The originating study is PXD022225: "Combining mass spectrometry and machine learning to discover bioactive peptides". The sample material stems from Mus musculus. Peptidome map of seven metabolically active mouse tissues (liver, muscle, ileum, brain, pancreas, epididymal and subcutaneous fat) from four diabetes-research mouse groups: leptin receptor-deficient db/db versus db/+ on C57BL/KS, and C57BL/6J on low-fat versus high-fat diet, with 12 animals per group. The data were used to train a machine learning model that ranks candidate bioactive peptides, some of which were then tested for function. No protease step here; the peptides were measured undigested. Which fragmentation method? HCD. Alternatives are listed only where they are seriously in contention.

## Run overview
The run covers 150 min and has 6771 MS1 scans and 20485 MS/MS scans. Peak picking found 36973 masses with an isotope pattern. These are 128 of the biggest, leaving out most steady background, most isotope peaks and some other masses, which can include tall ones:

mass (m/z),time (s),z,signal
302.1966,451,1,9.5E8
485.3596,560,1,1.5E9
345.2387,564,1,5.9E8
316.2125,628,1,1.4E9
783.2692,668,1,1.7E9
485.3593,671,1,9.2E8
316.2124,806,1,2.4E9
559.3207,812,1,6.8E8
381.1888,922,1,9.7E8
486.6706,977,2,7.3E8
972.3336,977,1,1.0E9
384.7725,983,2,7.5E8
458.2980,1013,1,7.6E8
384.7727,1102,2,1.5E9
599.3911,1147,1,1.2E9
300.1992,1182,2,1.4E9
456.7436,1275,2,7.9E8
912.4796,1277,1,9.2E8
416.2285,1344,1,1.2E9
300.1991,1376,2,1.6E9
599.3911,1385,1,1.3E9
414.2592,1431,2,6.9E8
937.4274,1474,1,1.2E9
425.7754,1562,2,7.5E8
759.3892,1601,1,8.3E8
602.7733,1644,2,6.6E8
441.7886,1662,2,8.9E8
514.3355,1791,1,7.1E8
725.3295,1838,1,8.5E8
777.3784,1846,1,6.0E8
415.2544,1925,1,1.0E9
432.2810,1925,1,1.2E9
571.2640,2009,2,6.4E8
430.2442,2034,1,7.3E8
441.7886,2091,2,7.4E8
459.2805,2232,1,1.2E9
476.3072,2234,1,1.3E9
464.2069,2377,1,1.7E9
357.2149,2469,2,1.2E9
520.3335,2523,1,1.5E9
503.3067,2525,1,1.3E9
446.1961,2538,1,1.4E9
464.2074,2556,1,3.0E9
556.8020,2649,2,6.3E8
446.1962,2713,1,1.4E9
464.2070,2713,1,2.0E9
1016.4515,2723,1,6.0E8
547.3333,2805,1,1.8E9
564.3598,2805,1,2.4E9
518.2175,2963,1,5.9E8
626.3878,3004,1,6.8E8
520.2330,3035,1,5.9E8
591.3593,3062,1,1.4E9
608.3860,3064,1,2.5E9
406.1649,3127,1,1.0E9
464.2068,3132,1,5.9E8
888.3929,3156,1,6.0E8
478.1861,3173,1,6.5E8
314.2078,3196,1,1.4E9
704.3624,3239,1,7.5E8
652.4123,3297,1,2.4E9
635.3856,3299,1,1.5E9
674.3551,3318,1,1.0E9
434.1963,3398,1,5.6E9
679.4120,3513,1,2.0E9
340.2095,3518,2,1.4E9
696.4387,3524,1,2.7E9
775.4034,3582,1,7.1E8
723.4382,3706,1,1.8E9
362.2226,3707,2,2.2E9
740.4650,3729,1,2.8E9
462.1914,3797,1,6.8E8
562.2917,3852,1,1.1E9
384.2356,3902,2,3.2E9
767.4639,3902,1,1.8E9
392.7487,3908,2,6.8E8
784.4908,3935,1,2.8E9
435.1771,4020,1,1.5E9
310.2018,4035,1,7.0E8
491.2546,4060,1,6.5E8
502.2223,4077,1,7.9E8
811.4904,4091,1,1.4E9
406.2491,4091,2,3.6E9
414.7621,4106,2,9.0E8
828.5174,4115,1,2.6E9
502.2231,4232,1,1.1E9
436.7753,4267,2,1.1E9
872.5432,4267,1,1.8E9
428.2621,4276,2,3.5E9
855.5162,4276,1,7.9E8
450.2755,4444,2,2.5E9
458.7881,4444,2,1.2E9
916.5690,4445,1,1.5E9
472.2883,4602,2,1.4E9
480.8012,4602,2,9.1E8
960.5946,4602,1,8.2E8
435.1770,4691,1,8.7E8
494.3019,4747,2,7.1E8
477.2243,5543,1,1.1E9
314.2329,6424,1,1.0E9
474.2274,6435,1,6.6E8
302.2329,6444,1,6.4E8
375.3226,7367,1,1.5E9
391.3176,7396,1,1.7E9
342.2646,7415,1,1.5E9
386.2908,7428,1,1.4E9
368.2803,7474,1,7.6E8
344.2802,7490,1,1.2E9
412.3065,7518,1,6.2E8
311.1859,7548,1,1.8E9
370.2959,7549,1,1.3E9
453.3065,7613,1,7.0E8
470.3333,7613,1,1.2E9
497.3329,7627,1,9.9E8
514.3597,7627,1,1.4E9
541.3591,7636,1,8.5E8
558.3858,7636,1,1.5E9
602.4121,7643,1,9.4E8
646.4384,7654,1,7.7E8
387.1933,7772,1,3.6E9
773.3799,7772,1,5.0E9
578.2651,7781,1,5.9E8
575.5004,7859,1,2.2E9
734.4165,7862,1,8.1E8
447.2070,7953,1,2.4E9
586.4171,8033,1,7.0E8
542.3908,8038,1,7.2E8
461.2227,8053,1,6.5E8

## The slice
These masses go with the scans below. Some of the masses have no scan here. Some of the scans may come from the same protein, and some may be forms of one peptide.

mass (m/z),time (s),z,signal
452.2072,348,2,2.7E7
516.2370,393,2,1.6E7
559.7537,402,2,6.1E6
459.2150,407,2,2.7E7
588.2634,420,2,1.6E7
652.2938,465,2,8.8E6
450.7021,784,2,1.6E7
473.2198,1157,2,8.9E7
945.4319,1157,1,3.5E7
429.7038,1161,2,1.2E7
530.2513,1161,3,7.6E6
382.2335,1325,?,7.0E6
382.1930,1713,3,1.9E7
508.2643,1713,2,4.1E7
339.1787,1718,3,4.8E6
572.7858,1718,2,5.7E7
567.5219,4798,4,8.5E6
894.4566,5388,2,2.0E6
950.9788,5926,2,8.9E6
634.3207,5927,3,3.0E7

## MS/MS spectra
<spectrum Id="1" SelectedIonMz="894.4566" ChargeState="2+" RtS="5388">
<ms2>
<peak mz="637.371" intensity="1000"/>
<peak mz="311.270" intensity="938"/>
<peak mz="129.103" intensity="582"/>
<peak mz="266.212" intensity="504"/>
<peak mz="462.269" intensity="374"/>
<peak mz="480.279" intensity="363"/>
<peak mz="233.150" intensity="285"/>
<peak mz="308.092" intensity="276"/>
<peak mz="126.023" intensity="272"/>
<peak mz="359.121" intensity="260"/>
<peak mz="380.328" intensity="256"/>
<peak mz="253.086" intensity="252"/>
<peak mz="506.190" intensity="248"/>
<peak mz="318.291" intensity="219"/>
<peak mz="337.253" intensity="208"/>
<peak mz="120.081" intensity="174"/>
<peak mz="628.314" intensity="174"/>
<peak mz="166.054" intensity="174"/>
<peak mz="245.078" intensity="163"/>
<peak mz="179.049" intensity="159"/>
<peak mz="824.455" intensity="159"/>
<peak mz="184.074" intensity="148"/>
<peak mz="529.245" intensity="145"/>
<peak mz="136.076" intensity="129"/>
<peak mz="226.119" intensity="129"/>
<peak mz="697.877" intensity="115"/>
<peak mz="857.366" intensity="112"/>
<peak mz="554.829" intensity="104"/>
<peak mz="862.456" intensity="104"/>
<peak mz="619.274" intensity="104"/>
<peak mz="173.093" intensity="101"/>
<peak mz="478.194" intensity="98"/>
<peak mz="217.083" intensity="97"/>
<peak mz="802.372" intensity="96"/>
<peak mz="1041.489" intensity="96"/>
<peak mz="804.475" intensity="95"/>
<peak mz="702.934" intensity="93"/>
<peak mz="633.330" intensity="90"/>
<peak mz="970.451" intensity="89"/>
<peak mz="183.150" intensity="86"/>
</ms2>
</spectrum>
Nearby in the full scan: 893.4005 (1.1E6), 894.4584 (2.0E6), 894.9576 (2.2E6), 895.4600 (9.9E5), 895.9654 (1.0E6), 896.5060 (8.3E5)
Match: DENFILKHTGPGLLSM(ox) (0.45); else DENFILKHTGPGILSM(ox) (0.45)
Protein: Peptidyl-prolyl cis-trans isomerase A (Ppia, P17742) (or a close relative)
Fragment annotation for the leading candidate:
- imm. F, 120.08
- y1+, 166.05
- a2+, 217.08
- b2+, 245.08
- y2+, 253.09
- b3+, 359.12
- a4+, 478.19
- b4+, 506.19
- b5+, 619.27
- y6+, 633.33
- precursor-CH4SO++, 862.46

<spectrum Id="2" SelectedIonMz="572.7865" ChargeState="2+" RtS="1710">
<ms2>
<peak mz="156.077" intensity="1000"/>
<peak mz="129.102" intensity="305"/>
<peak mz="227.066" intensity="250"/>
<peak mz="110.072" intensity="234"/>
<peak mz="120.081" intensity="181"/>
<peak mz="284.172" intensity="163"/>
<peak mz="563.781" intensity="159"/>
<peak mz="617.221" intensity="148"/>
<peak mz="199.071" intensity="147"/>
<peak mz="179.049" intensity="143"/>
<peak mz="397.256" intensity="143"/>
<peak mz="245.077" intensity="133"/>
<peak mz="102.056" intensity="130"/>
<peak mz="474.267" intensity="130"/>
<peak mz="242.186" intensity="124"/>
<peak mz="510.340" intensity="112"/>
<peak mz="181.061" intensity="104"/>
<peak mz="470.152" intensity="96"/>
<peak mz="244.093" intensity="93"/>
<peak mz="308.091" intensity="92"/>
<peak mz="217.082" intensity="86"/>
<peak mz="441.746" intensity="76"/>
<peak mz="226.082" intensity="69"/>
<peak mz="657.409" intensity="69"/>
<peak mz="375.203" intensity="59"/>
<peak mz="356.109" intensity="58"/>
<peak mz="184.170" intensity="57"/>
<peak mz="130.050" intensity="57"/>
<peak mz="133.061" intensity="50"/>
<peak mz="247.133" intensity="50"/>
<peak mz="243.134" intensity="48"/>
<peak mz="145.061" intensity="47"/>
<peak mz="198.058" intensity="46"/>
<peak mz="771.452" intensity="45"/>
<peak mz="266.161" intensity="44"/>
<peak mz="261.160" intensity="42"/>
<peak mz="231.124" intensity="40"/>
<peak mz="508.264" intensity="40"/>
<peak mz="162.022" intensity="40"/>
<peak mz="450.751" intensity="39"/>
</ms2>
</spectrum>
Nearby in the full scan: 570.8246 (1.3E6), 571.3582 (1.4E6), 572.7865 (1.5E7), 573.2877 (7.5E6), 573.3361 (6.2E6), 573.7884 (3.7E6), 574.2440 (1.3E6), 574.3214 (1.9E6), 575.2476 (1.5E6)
Match: EDENFILKH (0.99)
Protein: Peptidyl-prolyl cis-trans isomerase A (Ppia, P17742)
Fragment annotation:
- a1+, 102.06
- imm. H, 110.07
- imm. F, 120.08
- y1+, 156.08
- a2+, 217.08
- int(EN-H2O), 226.08
- b2-H2O+, 227.07
- int(LK), 242.19
- int(EN), 244.09
- b2+, 245.08
- int(FI), 261.16
- y2-H2O+, 266.16
- y2+, 284.17
- b3-H2O+, 356.11
- int(NFI), 375.20
- y3+, 397.26
- y7-H2O++, 441.75
- y7++, 450.75
- b4-H2O+, 470.15
- y8++, 508.26
- y4+, 510.34
- precursor-H2O++, 563.78
- b5-H2O+, 617.22
- y5+, 657.41
- y6+, 771.45

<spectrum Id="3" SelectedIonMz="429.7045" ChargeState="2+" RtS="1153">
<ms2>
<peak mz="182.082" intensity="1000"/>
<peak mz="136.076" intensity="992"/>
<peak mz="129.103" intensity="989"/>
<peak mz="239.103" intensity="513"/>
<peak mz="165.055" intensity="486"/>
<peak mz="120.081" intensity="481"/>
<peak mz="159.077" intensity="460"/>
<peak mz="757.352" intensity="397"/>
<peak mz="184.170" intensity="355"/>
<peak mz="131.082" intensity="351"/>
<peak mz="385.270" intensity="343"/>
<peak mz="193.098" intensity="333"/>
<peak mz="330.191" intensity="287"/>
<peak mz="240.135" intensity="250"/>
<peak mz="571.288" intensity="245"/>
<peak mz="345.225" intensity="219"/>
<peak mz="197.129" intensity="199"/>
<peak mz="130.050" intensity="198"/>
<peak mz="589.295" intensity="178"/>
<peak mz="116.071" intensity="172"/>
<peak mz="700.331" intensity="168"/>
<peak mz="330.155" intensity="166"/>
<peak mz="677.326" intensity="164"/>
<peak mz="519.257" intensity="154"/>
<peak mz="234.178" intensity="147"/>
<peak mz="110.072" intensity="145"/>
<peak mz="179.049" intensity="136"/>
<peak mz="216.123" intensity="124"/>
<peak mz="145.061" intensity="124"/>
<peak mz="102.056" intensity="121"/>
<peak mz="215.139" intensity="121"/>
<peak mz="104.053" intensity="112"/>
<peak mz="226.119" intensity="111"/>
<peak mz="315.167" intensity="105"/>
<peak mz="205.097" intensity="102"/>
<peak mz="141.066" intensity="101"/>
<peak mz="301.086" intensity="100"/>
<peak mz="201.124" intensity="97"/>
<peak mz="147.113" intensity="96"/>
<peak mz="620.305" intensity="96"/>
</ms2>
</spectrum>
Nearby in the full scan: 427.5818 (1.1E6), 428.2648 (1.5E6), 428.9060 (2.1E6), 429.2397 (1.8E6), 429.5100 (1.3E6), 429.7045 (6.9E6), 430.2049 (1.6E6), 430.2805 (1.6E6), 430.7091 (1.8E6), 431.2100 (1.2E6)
Match: TGEKGFGY (0.99)
Protein: Peptidyl-prolyl cis-trans isomerase A (Ppia, P17742) (or a close relative)
Fragment annotation:
- imm. E, 102.06
- imm. F, 120.08
- a2+, 131.08
- imm. Y, 136.08
- b2-H2O+, 141.07
- b2+, 159.08
- y1+, 182.08
- int(GF), 205.10
- y2+, 239.10
- int(GEK), 315.17
- y5+, 571.29
- b6+, 620.31
- b7+, 677.33
- y6+, 700.33
- y7+, 757.35

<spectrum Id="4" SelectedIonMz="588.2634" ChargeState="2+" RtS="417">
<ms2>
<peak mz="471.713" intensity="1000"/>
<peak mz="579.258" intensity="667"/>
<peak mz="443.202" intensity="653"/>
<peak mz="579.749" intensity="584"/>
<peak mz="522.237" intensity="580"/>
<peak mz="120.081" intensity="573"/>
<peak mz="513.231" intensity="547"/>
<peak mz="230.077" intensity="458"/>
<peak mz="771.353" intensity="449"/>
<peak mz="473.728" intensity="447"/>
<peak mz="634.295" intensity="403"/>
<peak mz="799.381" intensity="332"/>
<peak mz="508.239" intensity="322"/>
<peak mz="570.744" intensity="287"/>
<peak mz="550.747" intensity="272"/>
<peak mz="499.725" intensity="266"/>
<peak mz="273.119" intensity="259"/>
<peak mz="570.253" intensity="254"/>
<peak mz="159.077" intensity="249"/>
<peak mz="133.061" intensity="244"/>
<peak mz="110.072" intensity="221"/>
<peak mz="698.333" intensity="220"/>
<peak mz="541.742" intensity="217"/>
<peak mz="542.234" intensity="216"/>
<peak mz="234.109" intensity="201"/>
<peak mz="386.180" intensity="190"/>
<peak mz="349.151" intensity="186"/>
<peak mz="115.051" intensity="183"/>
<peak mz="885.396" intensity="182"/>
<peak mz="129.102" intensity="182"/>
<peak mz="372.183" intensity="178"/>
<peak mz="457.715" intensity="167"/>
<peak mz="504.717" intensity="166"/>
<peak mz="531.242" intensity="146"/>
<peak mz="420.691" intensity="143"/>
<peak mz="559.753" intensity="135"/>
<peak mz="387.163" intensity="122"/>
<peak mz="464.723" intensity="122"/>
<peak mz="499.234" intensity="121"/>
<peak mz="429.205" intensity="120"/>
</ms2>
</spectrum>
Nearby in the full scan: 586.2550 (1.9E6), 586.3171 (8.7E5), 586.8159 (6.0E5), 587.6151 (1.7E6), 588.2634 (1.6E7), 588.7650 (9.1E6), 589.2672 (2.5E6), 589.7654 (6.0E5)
Match: GGDFTRHNGTGG (0.99)
Protein: Peptidyl-prolyl cis-trans isomerase A (Ppia, P17742)
Fragment annotation:
- imm. H, 110.07
- b2+, 115.05
- imm. F, 120.08
- y2+, 133.06
- int(GT), 159.08
- b3+, 230.08
- y3+, 234.11
- y4-H2O+, 273.12
- b7++, 386.18
- y5-H2O+, 387.16
- b8++, 443.20
- y9-H2O++, 464.72
- b9++, 471.71
- y9++, 473.73
- b10-H2O++, 513.23
- b10++, 522.24
- y10++, 531.24
- b11-H2O++, 541.74
- y6+, 542.23
- b11++, 550.75
- y11++, 559.75
- precursor-H2O++, 579.26
- precursor-NH3++, 579.75
- b6+, 634.30
- y7+, 698.33
- b7+, 771.35
- y8+, 799.38
- b8+, 885.40

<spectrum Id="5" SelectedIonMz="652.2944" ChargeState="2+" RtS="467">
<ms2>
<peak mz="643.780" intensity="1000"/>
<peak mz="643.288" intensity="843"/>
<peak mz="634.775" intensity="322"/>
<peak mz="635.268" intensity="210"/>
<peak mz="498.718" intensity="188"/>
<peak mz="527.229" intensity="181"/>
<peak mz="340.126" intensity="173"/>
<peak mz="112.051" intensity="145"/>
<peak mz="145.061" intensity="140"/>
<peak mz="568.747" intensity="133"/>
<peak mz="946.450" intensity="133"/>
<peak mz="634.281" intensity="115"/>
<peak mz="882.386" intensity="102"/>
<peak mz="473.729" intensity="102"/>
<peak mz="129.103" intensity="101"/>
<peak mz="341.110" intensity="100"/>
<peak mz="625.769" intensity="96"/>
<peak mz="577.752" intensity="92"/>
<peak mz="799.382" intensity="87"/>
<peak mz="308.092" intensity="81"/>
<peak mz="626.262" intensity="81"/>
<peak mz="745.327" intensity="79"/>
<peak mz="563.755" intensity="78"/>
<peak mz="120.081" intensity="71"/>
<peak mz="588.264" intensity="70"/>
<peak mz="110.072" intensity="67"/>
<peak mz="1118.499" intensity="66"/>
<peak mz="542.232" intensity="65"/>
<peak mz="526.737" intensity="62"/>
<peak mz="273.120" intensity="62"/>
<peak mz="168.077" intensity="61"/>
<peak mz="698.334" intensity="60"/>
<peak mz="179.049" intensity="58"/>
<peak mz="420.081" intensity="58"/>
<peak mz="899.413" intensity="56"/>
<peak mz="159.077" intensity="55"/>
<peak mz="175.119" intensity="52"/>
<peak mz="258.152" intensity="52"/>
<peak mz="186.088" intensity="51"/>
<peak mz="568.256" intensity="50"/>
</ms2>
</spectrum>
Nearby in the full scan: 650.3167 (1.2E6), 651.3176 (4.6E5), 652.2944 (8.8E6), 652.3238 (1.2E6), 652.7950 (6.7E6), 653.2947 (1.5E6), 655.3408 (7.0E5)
Relative to scan 4, the neutral mass is about 128.06 Da heavier. Shared peaks include scan 4's y6+, y7+, y8+ and y9++. Moved by the same mass: that scan's b7+ to 899.41 (b8+ here).
Match: QGGDFTRHNGTGG (0.99)
Protein: Peptidyl-prolyl cis-trans isomerase A (Ppia, P17742)
Fragment annotation:
- imm. H, 110.07
- imm. F, 120.08
- int(GT), 159.08
- b2-H2O+, 168.08
- b2+, 186.09
- y4-H2O+, 273.12
- b4-H2O+, 340.13
- b4-NH3+, 341.11
- y9++, 473.73
- b9-NH3++, 498.72
- b10-H2O++, 526.74
- b10-NH3++, 527.23
- y6+, 542.23
- b11-NH3++, 577.75
- y12++, 588.26
- precursor-H2O++, 643.29
- precursor-NH3++, 643.78
- y7+, 698.33
- b7-NH3+, 745.33
- y8+, 799.38
- b8-NH3+, 882.39
- b8+, 899.41
- y9+, 946.45
- y11+, 1118.50

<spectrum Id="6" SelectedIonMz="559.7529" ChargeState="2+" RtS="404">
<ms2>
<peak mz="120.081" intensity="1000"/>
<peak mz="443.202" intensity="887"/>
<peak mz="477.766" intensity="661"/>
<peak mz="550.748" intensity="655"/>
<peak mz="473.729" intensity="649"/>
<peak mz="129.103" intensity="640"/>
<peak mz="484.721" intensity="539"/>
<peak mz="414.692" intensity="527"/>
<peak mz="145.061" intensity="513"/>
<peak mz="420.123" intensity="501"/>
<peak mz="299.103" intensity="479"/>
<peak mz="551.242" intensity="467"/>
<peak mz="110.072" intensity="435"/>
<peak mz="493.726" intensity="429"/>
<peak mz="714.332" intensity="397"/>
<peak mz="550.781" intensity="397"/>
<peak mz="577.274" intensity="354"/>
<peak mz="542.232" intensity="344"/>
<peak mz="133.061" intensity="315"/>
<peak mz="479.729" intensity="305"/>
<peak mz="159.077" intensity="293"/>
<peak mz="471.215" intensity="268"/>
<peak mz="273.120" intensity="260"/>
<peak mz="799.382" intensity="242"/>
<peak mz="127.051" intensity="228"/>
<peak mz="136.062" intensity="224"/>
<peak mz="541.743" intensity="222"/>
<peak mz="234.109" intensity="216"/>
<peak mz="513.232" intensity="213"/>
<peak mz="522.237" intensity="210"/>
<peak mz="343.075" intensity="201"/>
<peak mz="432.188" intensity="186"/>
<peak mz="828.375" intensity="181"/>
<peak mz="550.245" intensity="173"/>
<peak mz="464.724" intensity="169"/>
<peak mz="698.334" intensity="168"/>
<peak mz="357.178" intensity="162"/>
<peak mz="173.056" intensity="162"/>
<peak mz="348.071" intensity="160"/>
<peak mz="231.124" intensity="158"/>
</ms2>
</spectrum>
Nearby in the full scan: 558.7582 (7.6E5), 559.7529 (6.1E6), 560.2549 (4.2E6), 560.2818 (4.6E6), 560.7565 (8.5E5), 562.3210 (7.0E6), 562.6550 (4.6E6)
Compared with scan 4, the neutral mass is about 57.02 Da lighter. Shared peaks include that scan's y2+, y3+, y6+, y7+, y8+ and y9++. Shifted by that mass, divided by the ion's charge: that scan's b3+ to 173.06 (b2+ here), b6+ to 577.27 (b5+ here), b7+ to 714.33 (b6+ here), b8+ to 828.38 (b7+ here), b8++ to 414.69 (b7++ here).
Match: GDFTRHNGTGG (0.99)
Protein: Peptidyl-prolyl cis-trans isomerase A (Ppia, P17742)
Fragment annotation:
- imm. H, 110.07
- imm. F, 120.08
- y2+, 133.06
- a2+, 145.06
- int(GT), 159.08
- b2+, 173.06
- y3+, 234.11
- y4-H2O+, 273.12
- b7++, 414.69
- b8++, 443.20
- y9-H2O++, 464.72
- y9++, 473.73
- b9-H2O++, 484.72
- b9++, 493.73
- b10-H2O++, 513.23
- b10++, 522.24
- y6+, 542.23
- precursor-H2O++, 550.75
- precursor-NH3++, 551.24
- b5+, 577.27
- y7+, 698.33
- b6+, 714.33
- y8+, 799.38
- b7+, 828.38

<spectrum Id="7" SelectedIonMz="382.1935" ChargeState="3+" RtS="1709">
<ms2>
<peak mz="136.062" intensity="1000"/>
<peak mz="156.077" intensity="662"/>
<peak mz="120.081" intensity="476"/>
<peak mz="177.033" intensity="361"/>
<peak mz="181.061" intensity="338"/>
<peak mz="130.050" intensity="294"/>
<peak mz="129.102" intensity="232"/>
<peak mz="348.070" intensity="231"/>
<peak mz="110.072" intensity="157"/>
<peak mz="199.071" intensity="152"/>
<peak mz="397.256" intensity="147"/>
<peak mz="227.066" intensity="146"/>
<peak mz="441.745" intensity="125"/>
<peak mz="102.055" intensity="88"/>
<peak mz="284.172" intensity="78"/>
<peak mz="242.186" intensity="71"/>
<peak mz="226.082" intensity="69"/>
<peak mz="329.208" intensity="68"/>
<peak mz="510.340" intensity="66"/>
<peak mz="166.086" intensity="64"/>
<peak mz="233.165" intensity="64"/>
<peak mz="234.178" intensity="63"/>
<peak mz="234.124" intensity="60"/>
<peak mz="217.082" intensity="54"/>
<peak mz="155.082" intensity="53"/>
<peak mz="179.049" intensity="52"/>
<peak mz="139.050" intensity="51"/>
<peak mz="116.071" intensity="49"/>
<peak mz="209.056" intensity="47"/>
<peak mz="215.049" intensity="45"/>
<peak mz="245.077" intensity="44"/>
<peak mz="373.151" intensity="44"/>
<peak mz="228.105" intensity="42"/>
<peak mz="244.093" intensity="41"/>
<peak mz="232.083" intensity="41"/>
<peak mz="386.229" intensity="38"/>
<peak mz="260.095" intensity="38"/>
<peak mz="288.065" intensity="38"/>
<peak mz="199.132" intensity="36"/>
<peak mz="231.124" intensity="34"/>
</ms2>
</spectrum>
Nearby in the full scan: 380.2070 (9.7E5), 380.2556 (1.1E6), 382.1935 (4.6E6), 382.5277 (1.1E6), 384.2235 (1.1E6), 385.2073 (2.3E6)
The same neutral mass as scan 2, in a different charge state and at about the same time. The peaks in common include scan 2's b2+, y1+, y2+, y3+ and y4+.
Match: EDENFILKH (0.99)
Protein: Peptidyl-prolyl cis-trans isomerase A (Ppia, P17742)
Fragment annotation:
- a1+, 102.06
- imm. H, 110.07
- imm. F, 120.08
- y1+, 156.08
- y3++, 199.13
- a2+, 217.08
- b2-H2O+, 227.07
- b2+, 245.08
- y2+, 284.17
- y5++, 329.21
- y6++, 386.23
- y3+, 397.26
- y7-H2O++, 441.75
- y4+, 510.34

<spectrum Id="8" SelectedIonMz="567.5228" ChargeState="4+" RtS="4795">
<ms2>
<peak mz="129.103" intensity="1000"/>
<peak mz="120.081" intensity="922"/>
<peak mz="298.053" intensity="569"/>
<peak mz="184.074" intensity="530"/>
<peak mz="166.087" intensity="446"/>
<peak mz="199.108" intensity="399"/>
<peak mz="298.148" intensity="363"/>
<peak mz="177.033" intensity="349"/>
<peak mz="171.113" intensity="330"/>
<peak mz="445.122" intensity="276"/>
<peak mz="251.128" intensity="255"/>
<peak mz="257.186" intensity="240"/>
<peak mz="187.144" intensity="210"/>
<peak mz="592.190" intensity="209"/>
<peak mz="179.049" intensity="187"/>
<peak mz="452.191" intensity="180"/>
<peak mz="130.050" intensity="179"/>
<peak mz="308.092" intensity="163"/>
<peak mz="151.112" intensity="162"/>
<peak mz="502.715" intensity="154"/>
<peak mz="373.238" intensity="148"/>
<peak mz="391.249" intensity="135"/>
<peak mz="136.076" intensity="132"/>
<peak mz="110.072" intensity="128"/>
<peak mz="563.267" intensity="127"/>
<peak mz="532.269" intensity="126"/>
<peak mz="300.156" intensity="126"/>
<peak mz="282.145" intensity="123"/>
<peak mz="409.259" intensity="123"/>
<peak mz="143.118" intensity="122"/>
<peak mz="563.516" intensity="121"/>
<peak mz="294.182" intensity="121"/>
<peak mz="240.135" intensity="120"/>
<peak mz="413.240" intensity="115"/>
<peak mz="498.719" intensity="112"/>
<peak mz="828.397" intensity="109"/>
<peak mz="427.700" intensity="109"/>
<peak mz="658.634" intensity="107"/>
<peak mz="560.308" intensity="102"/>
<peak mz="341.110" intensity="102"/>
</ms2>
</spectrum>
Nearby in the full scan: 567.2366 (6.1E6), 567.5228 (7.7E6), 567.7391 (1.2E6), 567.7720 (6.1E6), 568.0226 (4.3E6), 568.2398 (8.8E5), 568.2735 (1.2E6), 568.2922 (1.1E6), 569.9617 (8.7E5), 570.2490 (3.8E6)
Match: (pyro)-QGGDFTRHNGTGGRSIYGEKF (0.60); else other (0.40)
Protein: Peptidyl-prolyl cis-trans isomerase A (Ppia, P17742), if the peptide is right
Fragment annotation:
- imm. H, 110.07
- imm. F, 120.08
- imm. Y, 136.08
- y1+, 166.09
- y2+, 294.18
- b4+, 341.11
- b9++, 498.72
- precursor-NH3++++, 563.27
- precursor-NH3++++ M+1, 563.52
- b19+++, 658.63

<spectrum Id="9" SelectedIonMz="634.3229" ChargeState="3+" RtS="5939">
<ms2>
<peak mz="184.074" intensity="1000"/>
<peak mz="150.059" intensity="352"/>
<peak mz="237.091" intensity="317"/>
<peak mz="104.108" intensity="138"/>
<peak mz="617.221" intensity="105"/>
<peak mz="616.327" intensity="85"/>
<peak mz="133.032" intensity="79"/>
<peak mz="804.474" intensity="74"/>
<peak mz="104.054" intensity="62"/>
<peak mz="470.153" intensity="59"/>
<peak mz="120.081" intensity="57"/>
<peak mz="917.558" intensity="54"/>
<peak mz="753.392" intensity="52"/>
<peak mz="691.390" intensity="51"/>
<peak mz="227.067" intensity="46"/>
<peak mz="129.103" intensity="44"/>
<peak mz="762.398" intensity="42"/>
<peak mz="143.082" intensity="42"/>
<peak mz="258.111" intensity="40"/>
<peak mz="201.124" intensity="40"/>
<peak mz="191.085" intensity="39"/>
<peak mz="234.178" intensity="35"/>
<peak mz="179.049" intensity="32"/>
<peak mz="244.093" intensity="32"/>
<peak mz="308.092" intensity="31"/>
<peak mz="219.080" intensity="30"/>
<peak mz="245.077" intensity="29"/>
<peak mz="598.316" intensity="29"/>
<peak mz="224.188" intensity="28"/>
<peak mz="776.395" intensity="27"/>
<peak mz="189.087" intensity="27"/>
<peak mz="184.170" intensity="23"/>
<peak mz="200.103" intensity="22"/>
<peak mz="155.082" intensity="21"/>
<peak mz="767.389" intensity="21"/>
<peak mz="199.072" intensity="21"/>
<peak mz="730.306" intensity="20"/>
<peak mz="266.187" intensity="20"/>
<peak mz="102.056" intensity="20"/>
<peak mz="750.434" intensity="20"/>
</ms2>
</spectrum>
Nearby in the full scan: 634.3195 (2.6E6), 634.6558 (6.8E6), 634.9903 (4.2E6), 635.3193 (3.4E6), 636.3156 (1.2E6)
Match: EDENFILKHTGPGILSM (0.90)
Protein: Peptidyl-prolyl cis-trans isomerase A (Ppia, P17742)
Fragment annotation:
- a1+, 102.06
- imm. M, 104.05
- imm. F, 120.08
- y1+, 150.06
- y2-H2O+, 219.08
- b2-H2O+, 227.07
- y2+, 237.09
- b2+, 245.08
- b4-H2O+, 470.15
- b5-H2O+, 617.22
- b6-H2O+, 730.31
- b14-H2O++, 767.39
- b14++, 776.40

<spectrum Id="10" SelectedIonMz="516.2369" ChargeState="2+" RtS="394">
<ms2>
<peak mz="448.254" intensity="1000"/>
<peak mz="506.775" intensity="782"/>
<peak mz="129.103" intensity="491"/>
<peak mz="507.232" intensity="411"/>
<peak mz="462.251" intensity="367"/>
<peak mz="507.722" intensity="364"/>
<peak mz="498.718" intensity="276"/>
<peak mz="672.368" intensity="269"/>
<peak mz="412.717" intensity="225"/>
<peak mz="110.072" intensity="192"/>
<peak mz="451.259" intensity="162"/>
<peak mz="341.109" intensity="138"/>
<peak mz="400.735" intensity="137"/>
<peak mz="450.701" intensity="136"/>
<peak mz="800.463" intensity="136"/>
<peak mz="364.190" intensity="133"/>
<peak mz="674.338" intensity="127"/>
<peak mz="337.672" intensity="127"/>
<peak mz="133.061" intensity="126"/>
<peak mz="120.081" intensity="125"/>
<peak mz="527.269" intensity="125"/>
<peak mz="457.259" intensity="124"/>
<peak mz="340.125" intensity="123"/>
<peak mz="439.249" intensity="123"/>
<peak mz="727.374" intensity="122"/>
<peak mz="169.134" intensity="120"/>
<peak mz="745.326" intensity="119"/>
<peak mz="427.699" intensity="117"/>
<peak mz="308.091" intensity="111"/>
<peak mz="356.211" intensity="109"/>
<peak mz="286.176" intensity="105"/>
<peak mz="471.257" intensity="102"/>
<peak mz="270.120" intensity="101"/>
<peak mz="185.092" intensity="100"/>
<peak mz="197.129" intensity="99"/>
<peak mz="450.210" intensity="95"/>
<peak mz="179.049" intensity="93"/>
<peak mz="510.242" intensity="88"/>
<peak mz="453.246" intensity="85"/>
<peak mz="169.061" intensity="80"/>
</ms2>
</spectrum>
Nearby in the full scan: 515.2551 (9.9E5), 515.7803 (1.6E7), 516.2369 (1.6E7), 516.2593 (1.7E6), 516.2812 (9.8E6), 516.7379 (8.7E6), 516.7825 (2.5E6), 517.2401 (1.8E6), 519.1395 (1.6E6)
Against scan 5, the neutral mass is about 272.12 Da lighter. Moved by the same mass, divided by the ion's charge: that scan's y6+ to 270.12 (y2+ here), y8+ to 527.27 (y4+ here), y9+ to 674.34 (y5+ here), y9++ to 337.67 (y5++ here).
Match: QGGDFTRHN (0.99)
Protein: Peptidyl-prolyl cis-trans isomerase A (Ppia, P17742)
Fragment annotation:
- imm. H, 110.07
- imm. F, 120.08
- y1+, 133.06
- b2-NH3+, 169.06
- y2+, 270.12
- y5++, 337.67
- b4-H2O+, 340.13
- b4-NH3+, 341.11
- b8++, 450.21
- precursor-H2O++, 507.23
- precursor-NH3++, 507.72
- y4-NH3+, 510.24
- y4+, 527.27
- y5+, 674.34
- b7-NH3+, 745.33

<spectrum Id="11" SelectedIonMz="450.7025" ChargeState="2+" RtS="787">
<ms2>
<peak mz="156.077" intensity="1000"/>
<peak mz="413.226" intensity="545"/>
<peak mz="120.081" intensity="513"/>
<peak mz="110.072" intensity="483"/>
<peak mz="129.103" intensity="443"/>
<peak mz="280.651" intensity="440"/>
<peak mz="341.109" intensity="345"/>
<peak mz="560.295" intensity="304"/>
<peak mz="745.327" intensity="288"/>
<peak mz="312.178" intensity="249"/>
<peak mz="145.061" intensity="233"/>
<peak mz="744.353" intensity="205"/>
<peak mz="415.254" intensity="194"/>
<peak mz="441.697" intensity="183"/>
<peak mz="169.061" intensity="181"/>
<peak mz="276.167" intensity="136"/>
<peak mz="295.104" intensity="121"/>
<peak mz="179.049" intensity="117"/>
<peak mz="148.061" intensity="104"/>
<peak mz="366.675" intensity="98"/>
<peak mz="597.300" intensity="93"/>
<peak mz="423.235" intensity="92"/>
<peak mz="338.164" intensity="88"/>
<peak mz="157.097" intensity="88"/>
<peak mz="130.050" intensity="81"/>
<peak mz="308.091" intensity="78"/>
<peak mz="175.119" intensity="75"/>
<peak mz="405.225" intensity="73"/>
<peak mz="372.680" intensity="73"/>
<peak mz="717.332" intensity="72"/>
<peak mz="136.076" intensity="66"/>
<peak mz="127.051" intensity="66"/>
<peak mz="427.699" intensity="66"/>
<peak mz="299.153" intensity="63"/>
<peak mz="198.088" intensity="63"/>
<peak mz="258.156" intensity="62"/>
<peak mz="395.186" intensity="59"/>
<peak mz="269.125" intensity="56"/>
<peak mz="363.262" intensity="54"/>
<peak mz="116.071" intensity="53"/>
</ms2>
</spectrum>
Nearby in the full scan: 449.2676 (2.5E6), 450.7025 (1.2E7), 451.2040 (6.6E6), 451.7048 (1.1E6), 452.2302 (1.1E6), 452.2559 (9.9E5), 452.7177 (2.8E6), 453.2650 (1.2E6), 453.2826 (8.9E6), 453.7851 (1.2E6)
Match: (pyro)-QGGDFTRH (0.99)
Protein: Peptidyl-prolyl cis-trans isomerase A (Ppia, P17742)
Fragment annotation:
- imm. H, 110.07
- imm. F, 120.08
- y1+, 156.08
- b2+, 169.06
- a3+, 198.09
- int(TR), 258.16
- y4++, 280.65
- y2+, 312.18
- y5++, 338.16
- b4+, 341.11
- y6++, 366.68
- y7++, 395.19
- int(FTR), 405.23
- y3+, 413.23
- precursor-H2O++, 441.70
- y4+, 560.30
- a7+, 717.33
- b7+, 745.33

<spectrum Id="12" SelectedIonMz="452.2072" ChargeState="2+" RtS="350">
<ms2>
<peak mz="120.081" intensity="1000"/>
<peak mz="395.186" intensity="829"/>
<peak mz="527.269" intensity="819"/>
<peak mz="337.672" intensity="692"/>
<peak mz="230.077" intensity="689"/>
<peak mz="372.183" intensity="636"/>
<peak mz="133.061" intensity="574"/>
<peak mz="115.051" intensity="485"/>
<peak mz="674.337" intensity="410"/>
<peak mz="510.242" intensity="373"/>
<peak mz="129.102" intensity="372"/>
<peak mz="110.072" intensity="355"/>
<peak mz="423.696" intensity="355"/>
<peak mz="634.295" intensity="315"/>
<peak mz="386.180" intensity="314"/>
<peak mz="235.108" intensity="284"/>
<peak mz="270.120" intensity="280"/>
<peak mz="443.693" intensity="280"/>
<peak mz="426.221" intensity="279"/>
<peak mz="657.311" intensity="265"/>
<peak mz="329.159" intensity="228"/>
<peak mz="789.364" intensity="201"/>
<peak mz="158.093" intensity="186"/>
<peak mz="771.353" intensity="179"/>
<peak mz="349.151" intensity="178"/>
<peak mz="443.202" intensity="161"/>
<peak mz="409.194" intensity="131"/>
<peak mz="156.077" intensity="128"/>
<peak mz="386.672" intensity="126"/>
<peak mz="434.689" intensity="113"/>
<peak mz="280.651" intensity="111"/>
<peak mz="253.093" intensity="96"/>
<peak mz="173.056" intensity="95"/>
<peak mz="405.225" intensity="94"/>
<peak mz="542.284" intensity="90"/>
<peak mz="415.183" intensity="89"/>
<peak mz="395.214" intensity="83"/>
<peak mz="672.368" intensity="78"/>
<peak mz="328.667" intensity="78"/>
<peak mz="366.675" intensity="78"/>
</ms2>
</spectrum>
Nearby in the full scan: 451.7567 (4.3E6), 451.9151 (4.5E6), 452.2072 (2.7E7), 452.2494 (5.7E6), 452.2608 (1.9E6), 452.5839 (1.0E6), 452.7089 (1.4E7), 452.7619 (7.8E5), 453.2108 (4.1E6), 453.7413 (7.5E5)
Against scan 10, this peptide measures about 128.06 Da lighter. Shared peaks include that scan's y1+, y2+, y4+, y5+ and y5++. Shifted by that mass, divided by the ion's charge: scan 10's b8++ to 386.18 (b7++ here).
Match: GGDFTRHN (0.99)
Protein: Peptidyl-prolyl cis-trans isomerase A (Ppia, P17742)
Fragment annotation:
- imm. H, 110.07
- b2+, 115.05
- imm. F, 120.08
- y1+, 133.06
- int(GD), 173.06
- b3+, 230.08
- y2-NH3+, 253.09
- y2+, 270.12
- y5-H2O++, 328.67
- y5-NH3++, 329.16
- y5++, 337.67
- b7++, 386.18
- y6-NH3++, 386.67
- y6++, 395.19
- int(TRH), 395.21
- int(FTR), 405.23
- y3-NH3+, 409.19
- y7-NH3++, 415.18
- y7++, 423.70
- y3+, 426.22
- precursor-H2O++, 443.20
- precursor-NH3++, 443.69
- y4-NH3+, 510.24
- y4+, 527.27
- int(FTRH), 542.28
- b6+, 634.30
- y5-NH3+, 657.31
- y5+, 674.34
- b7+, 771.35
- y6+, 789.36

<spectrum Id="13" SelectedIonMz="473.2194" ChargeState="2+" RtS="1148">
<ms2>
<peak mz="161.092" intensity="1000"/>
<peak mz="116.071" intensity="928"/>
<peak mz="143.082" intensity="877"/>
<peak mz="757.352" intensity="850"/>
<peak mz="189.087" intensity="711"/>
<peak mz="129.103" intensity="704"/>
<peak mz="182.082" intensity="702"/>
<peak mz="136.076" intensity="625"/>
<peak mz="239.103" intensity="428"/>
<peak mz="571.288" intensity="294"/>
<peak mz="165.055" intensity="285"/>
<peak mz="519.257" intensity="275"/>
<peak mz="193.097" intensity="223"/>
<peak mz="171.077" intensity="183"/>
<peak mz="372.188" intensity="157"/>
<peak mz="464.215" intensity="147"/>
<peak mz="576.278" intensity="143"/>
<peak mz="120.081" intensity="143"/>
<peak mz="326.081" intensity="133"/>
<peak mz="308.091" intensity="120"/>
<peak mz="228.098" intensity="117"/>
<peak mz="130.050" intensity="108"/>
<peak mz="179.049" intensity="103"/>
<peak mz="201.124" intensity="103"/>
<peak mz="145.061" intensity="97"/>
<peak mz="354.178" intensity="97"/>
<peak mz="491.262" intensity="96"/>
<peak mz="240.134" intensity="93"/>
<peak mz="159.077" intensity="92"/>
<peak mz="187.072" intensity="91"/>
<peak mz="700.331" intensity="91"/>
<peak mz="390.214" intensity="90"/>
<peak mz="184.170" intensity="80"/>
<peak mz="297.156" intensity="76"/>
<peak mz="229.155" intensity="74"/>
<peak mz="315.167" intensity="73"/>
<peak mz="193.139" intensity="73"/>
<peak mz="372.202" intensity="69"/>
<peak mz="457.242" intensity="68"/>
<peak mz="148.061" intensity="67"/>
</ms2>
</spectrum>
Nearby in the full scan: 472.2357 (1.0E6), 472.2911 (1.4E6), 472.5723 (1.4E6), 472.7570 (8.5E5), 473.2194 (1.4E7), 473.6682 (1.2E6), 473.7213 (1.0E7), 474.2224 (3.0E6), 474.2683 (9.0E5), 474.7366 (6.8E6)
Relative to scan 3, this peptide measures about 87.03 Da heavier. Recurring here: that scan's y1+, y2+, y5+, y6+ and y7+.
Match: STGEKGFGY (0.99)
Protein: Peptidyl-prolyl cis-trans isomerase A (Ppia, P17742)
Fragment annotation:
- imm. F, 120.08
- imm. Y, 136.08
- int(TG), 159.08
- a2+, 161.09
- b2-H2O+, 171.08
- y1+, 182.08
- int(GE), 187.07
- b2+, 189.09
- b3-H2O+, 228.10
- y2+, 239.10
- int(GEK-H2O), 297.16
- int(GEK), 315.17
- int(GEKG), 372.19
- int(KGFG), 390.21
- precursor-H2O++, 464.22
- y5+, 571.29
- y6+, 700.33
- y7+, 757.35

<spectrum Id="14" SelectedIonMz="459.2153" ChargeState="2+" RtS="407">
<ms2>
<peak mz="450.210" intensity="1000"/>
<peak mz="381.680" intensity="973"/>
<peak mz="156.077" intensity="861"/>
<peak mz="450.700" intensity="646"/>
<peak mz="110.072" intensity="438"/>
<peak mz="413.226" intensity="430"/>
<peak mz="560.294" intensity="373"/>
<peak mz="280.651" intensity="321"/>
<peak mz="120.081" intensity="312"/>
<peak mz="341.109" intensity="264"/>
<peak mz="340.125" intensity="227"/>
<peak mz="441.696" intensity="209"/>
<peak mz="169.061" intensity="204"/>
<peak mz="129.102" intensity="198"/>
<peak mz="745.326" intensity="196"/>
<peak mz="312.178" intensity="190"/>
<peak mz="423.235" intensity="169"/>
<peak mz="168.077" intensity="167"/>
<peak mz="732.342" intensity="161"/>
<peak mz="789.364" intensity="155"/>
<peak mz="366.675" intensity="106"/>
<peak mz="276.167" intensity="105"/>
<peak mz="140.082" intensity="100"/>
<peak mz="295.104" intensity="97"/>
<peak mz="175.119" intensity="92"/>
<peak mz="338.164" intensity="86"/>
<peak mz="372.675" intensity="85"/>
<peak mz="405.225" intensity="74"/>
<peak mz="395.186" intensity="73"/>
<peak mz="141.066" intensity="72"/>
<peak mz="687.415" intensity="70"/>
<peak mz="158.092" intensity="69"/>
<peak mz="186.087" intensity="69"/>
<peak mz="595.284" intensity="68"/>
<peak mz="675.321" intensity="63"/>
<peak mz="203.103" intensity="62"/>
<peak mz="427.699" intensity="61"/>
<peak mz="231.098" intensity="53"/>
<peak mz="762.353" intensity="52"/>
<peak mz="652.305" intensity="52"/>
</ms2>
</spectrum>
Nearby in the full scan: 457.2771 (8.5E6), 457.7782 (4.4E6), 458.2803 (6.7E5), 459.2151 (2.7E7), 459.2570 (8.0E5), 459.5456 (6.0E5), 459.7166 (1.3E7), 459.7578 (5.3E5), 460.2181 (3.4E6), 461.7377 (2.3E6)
Against scan 11, the neutral mass is about 17.03 Da heavier. Recurring here: scan 11's y1+, y2+, y3+, y4+, y4++, y5++, y6++ and y7++. Moved by the same mass: that scan's b2+ to 186.09, b7+ to 762.35.
Match: QGGDFTRH (0.99)
Protein: Peptidyl-prolyl cis-trans isomerase A (Ppia, P17742)
Fragment annotation:
- imm. H, 110.07
- imm. F, 120.08
- y1+, 156.08
- a2+, 158.09
- b2-H2O+, 168.08
- b2-NH3+, 169.06
- b2+, 186.09
- y4++, 280.65
- y2+, 312.18
- y5++, 338.16
- b4-H2O+, 340.13
- b4-NH3+, 341.11
- y6++, 366.68
- b7-H2O++, 372.68
- b7++, 381.68
- y7++, 395.19
- int(FTR), 405.23
- y3+, 413.23
- precursor-H2O++, 450.21
- precursor-NH3++, 450.70
- y4+, 560.29
- y5+, 675.32
- y6+, 732.34
- b7-NH3+, 745.33
- b7+, 762.35
- y7+, 789.36

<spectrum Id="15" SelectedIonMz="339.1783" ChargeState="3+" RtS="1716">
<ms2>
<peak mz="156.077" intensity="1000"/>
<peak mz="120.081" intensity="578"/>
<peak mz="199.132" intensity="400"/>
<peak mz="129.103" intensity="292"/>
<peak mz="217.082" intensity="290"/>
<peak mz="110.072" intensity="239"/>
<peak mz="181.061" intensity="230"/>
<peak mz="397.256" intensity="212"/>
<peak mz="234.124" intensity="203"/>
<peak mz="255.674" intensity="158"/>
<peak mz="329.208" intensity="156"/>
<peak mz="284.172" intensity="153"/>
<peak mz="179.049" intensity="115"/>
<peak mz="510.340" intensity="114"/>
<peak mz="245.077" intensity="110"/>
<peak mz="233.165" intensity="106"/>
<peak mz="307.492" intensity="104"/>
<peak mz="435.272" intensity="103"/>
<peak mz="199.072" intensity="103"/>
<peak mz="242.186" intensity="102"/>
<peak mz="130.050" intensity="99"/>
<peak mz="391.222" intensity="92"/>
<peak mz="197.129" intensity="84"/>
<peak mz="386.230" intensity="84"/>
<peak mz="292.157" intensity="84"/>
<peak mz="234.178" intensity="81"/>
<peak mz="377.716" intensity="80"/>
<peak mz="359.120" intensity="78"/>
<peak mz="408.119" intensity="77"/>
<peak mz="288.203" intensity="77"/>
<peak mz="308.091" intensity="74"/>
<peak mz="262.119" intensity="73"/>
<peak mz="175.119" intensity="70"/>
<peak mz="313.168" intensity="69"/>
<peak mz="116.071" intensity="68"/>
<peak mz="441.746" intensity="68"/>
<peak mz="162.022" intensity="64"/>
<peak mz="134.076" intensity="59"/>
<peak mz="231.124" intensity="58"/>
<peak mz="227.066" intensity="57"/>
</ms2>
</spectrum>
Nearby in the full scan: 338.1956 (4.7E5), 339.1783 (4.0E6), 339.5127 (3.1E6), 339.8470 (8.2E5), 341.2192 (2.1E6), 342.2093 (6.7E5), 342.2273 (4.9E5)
Relative to scan 2, the neutral mass is about 129.05 Da lighter. The peaks in common include scan 2's y1+, y2+, y3+ and y4+. Shifted by that mass, divided by the ion's charge: scan 2's y7++ to 386.23 (y6++ here).
Match: DENFILKH (0.99)
Protein: Peptidyl-prolyl cis-trans isomerase A (Ppia, P17742) (or a close relative)
Fragment annotation:
- imm. H, 110.07
- imm. F, 120.08
- y2-NH3++, 134.08
- y1+, 156.08
- y3++, 199.13
- a2+, 217.08
- b2-H2O+, 227.07
- int(NF-CO), 234.12
- int(LK), 242.19
- b2+, 245.08
- y4++, 255.67
- int(NF), 262.12
- y2+, 284.17
- y5++, 329.21
- b3+, 359.12
- y6-NH3++, 377.72
- y6++, 386.23
- y3+, 397.26
- y7-H2O++, 441.75
- y4+, 510.34

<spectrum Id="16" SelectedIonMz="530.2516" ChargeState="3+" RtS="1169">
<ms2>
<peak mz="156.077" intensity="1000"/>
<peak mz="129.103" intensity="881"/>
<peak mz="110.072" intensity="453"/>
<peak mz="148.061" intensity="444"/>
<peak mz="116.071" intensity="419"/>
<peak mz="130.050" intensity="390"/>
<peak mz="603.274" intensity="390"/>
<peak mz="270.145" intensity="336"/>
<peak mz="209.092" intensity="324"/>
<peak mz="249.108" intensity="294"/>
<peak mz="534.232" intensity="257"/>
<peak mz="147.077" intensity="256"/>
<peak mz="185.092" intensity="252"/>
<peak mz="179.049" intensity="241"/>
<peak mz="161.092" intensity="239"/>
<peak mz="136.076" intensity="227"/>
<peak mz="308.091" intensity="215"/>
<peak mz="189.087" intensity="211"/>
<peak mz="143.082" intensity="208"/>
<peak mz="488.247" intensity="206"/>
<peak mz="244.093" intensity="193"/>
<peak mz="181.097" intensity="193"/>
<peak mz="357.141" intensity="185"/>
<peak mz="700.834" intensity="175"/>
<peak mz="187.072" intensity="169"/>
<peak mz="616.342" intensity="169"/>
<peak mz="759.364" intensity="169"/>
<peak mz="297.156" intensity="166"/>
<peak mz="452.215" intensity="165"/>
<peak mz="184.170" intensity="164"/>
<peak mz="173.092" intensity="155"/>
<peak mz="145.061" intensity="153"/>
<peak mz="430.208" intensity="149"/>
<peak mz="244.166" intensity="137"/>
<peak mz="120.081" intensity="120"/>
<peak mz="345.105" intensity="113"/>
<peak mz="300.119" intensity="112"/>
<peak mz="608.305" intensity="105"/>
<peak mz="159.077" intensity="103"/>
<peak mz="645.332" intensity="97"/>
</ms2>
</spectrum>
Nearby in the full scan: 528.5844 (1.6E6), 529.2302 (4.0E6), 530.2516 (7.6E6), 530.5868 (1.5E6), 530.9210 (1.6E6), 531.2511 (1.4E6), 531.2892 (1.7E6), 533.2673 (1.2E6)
Match: STGEKGFGYKGSSFH (0.60); else other (0.40)
Protein: Peptidyl-prolyl cis-trans isomerase A (Ppia, P17742), if the peptide is right
Fragment annotation:
- imm. H, 110.07
- imm. F, 120.08
- imm. Y, 136.08
- y1+, 156.08
- a2+, 161.09
- b2+, 189.09
- b4-H2O+, 357.14
- y5+, 534.23
- y13++, 700.83

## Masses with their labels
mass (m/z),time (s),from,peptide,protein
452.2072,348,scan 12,GGDFTRHN,Ppia
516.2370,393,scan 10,QGGDFTRHN,Ppia
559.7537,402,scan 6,GDFTRHNGTGG,Ppia
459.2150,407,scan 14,QGGDFTRH,Ppia
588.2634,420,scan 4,GGDFTRHNGTGG,Ppia
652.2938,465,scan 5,QGGDFTRHNGTGG,Ppia
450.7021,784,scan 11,(pyro)-QGGDFTRH,Ppia
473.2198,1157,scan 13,STGEKGFGY,Ppia
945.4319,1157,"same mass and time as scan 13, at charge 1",STGEKGFGY,Ppia
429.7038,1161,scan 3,TGEKGFGY,Ppia (or a close relative)
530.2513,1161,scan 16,STGEKGFGYKGSSFH (uncertain),"Ppia, if the peptide is right"
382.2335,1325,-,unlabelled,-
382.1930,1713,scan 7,EDENFILKH,Ppia
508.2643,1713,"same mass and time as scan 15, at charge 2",DENFILKH,Ppia (or a close relative)
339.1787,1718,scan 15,DENFILKH,Ppia (or a close relative)
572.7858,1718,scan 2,EDENFILKH,Ppia
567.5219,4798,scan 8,(pyro)-QGGDFTRHNGTGGRSIYGEKF (uncertain),"Ppia, if the peptide is right"
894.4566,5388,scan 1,DENFILKHTGPGLLSM(ox) (I or L uncertain),Ppia (or a close relative)
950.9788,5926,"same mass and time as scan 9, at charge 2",EDENFILKHTGPGILSM,Ppia
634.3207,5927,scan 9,EDENFILKHTGPGILSM,Ppia

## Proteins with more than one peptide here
- Scans 1, 2, 3, 4, 5, 6, 7, 9, 10, 11, 12, 13, 14 and 15: 12 peptides of Peptidyl-prolyl cis-trans isomerase A (Ppia, P17742). These scans cover residues 40-48, 63-75 and 84-100 of its 164 residues. 3 of the peptides could also come from a close relative. Scans 8 and 16 may belong here too.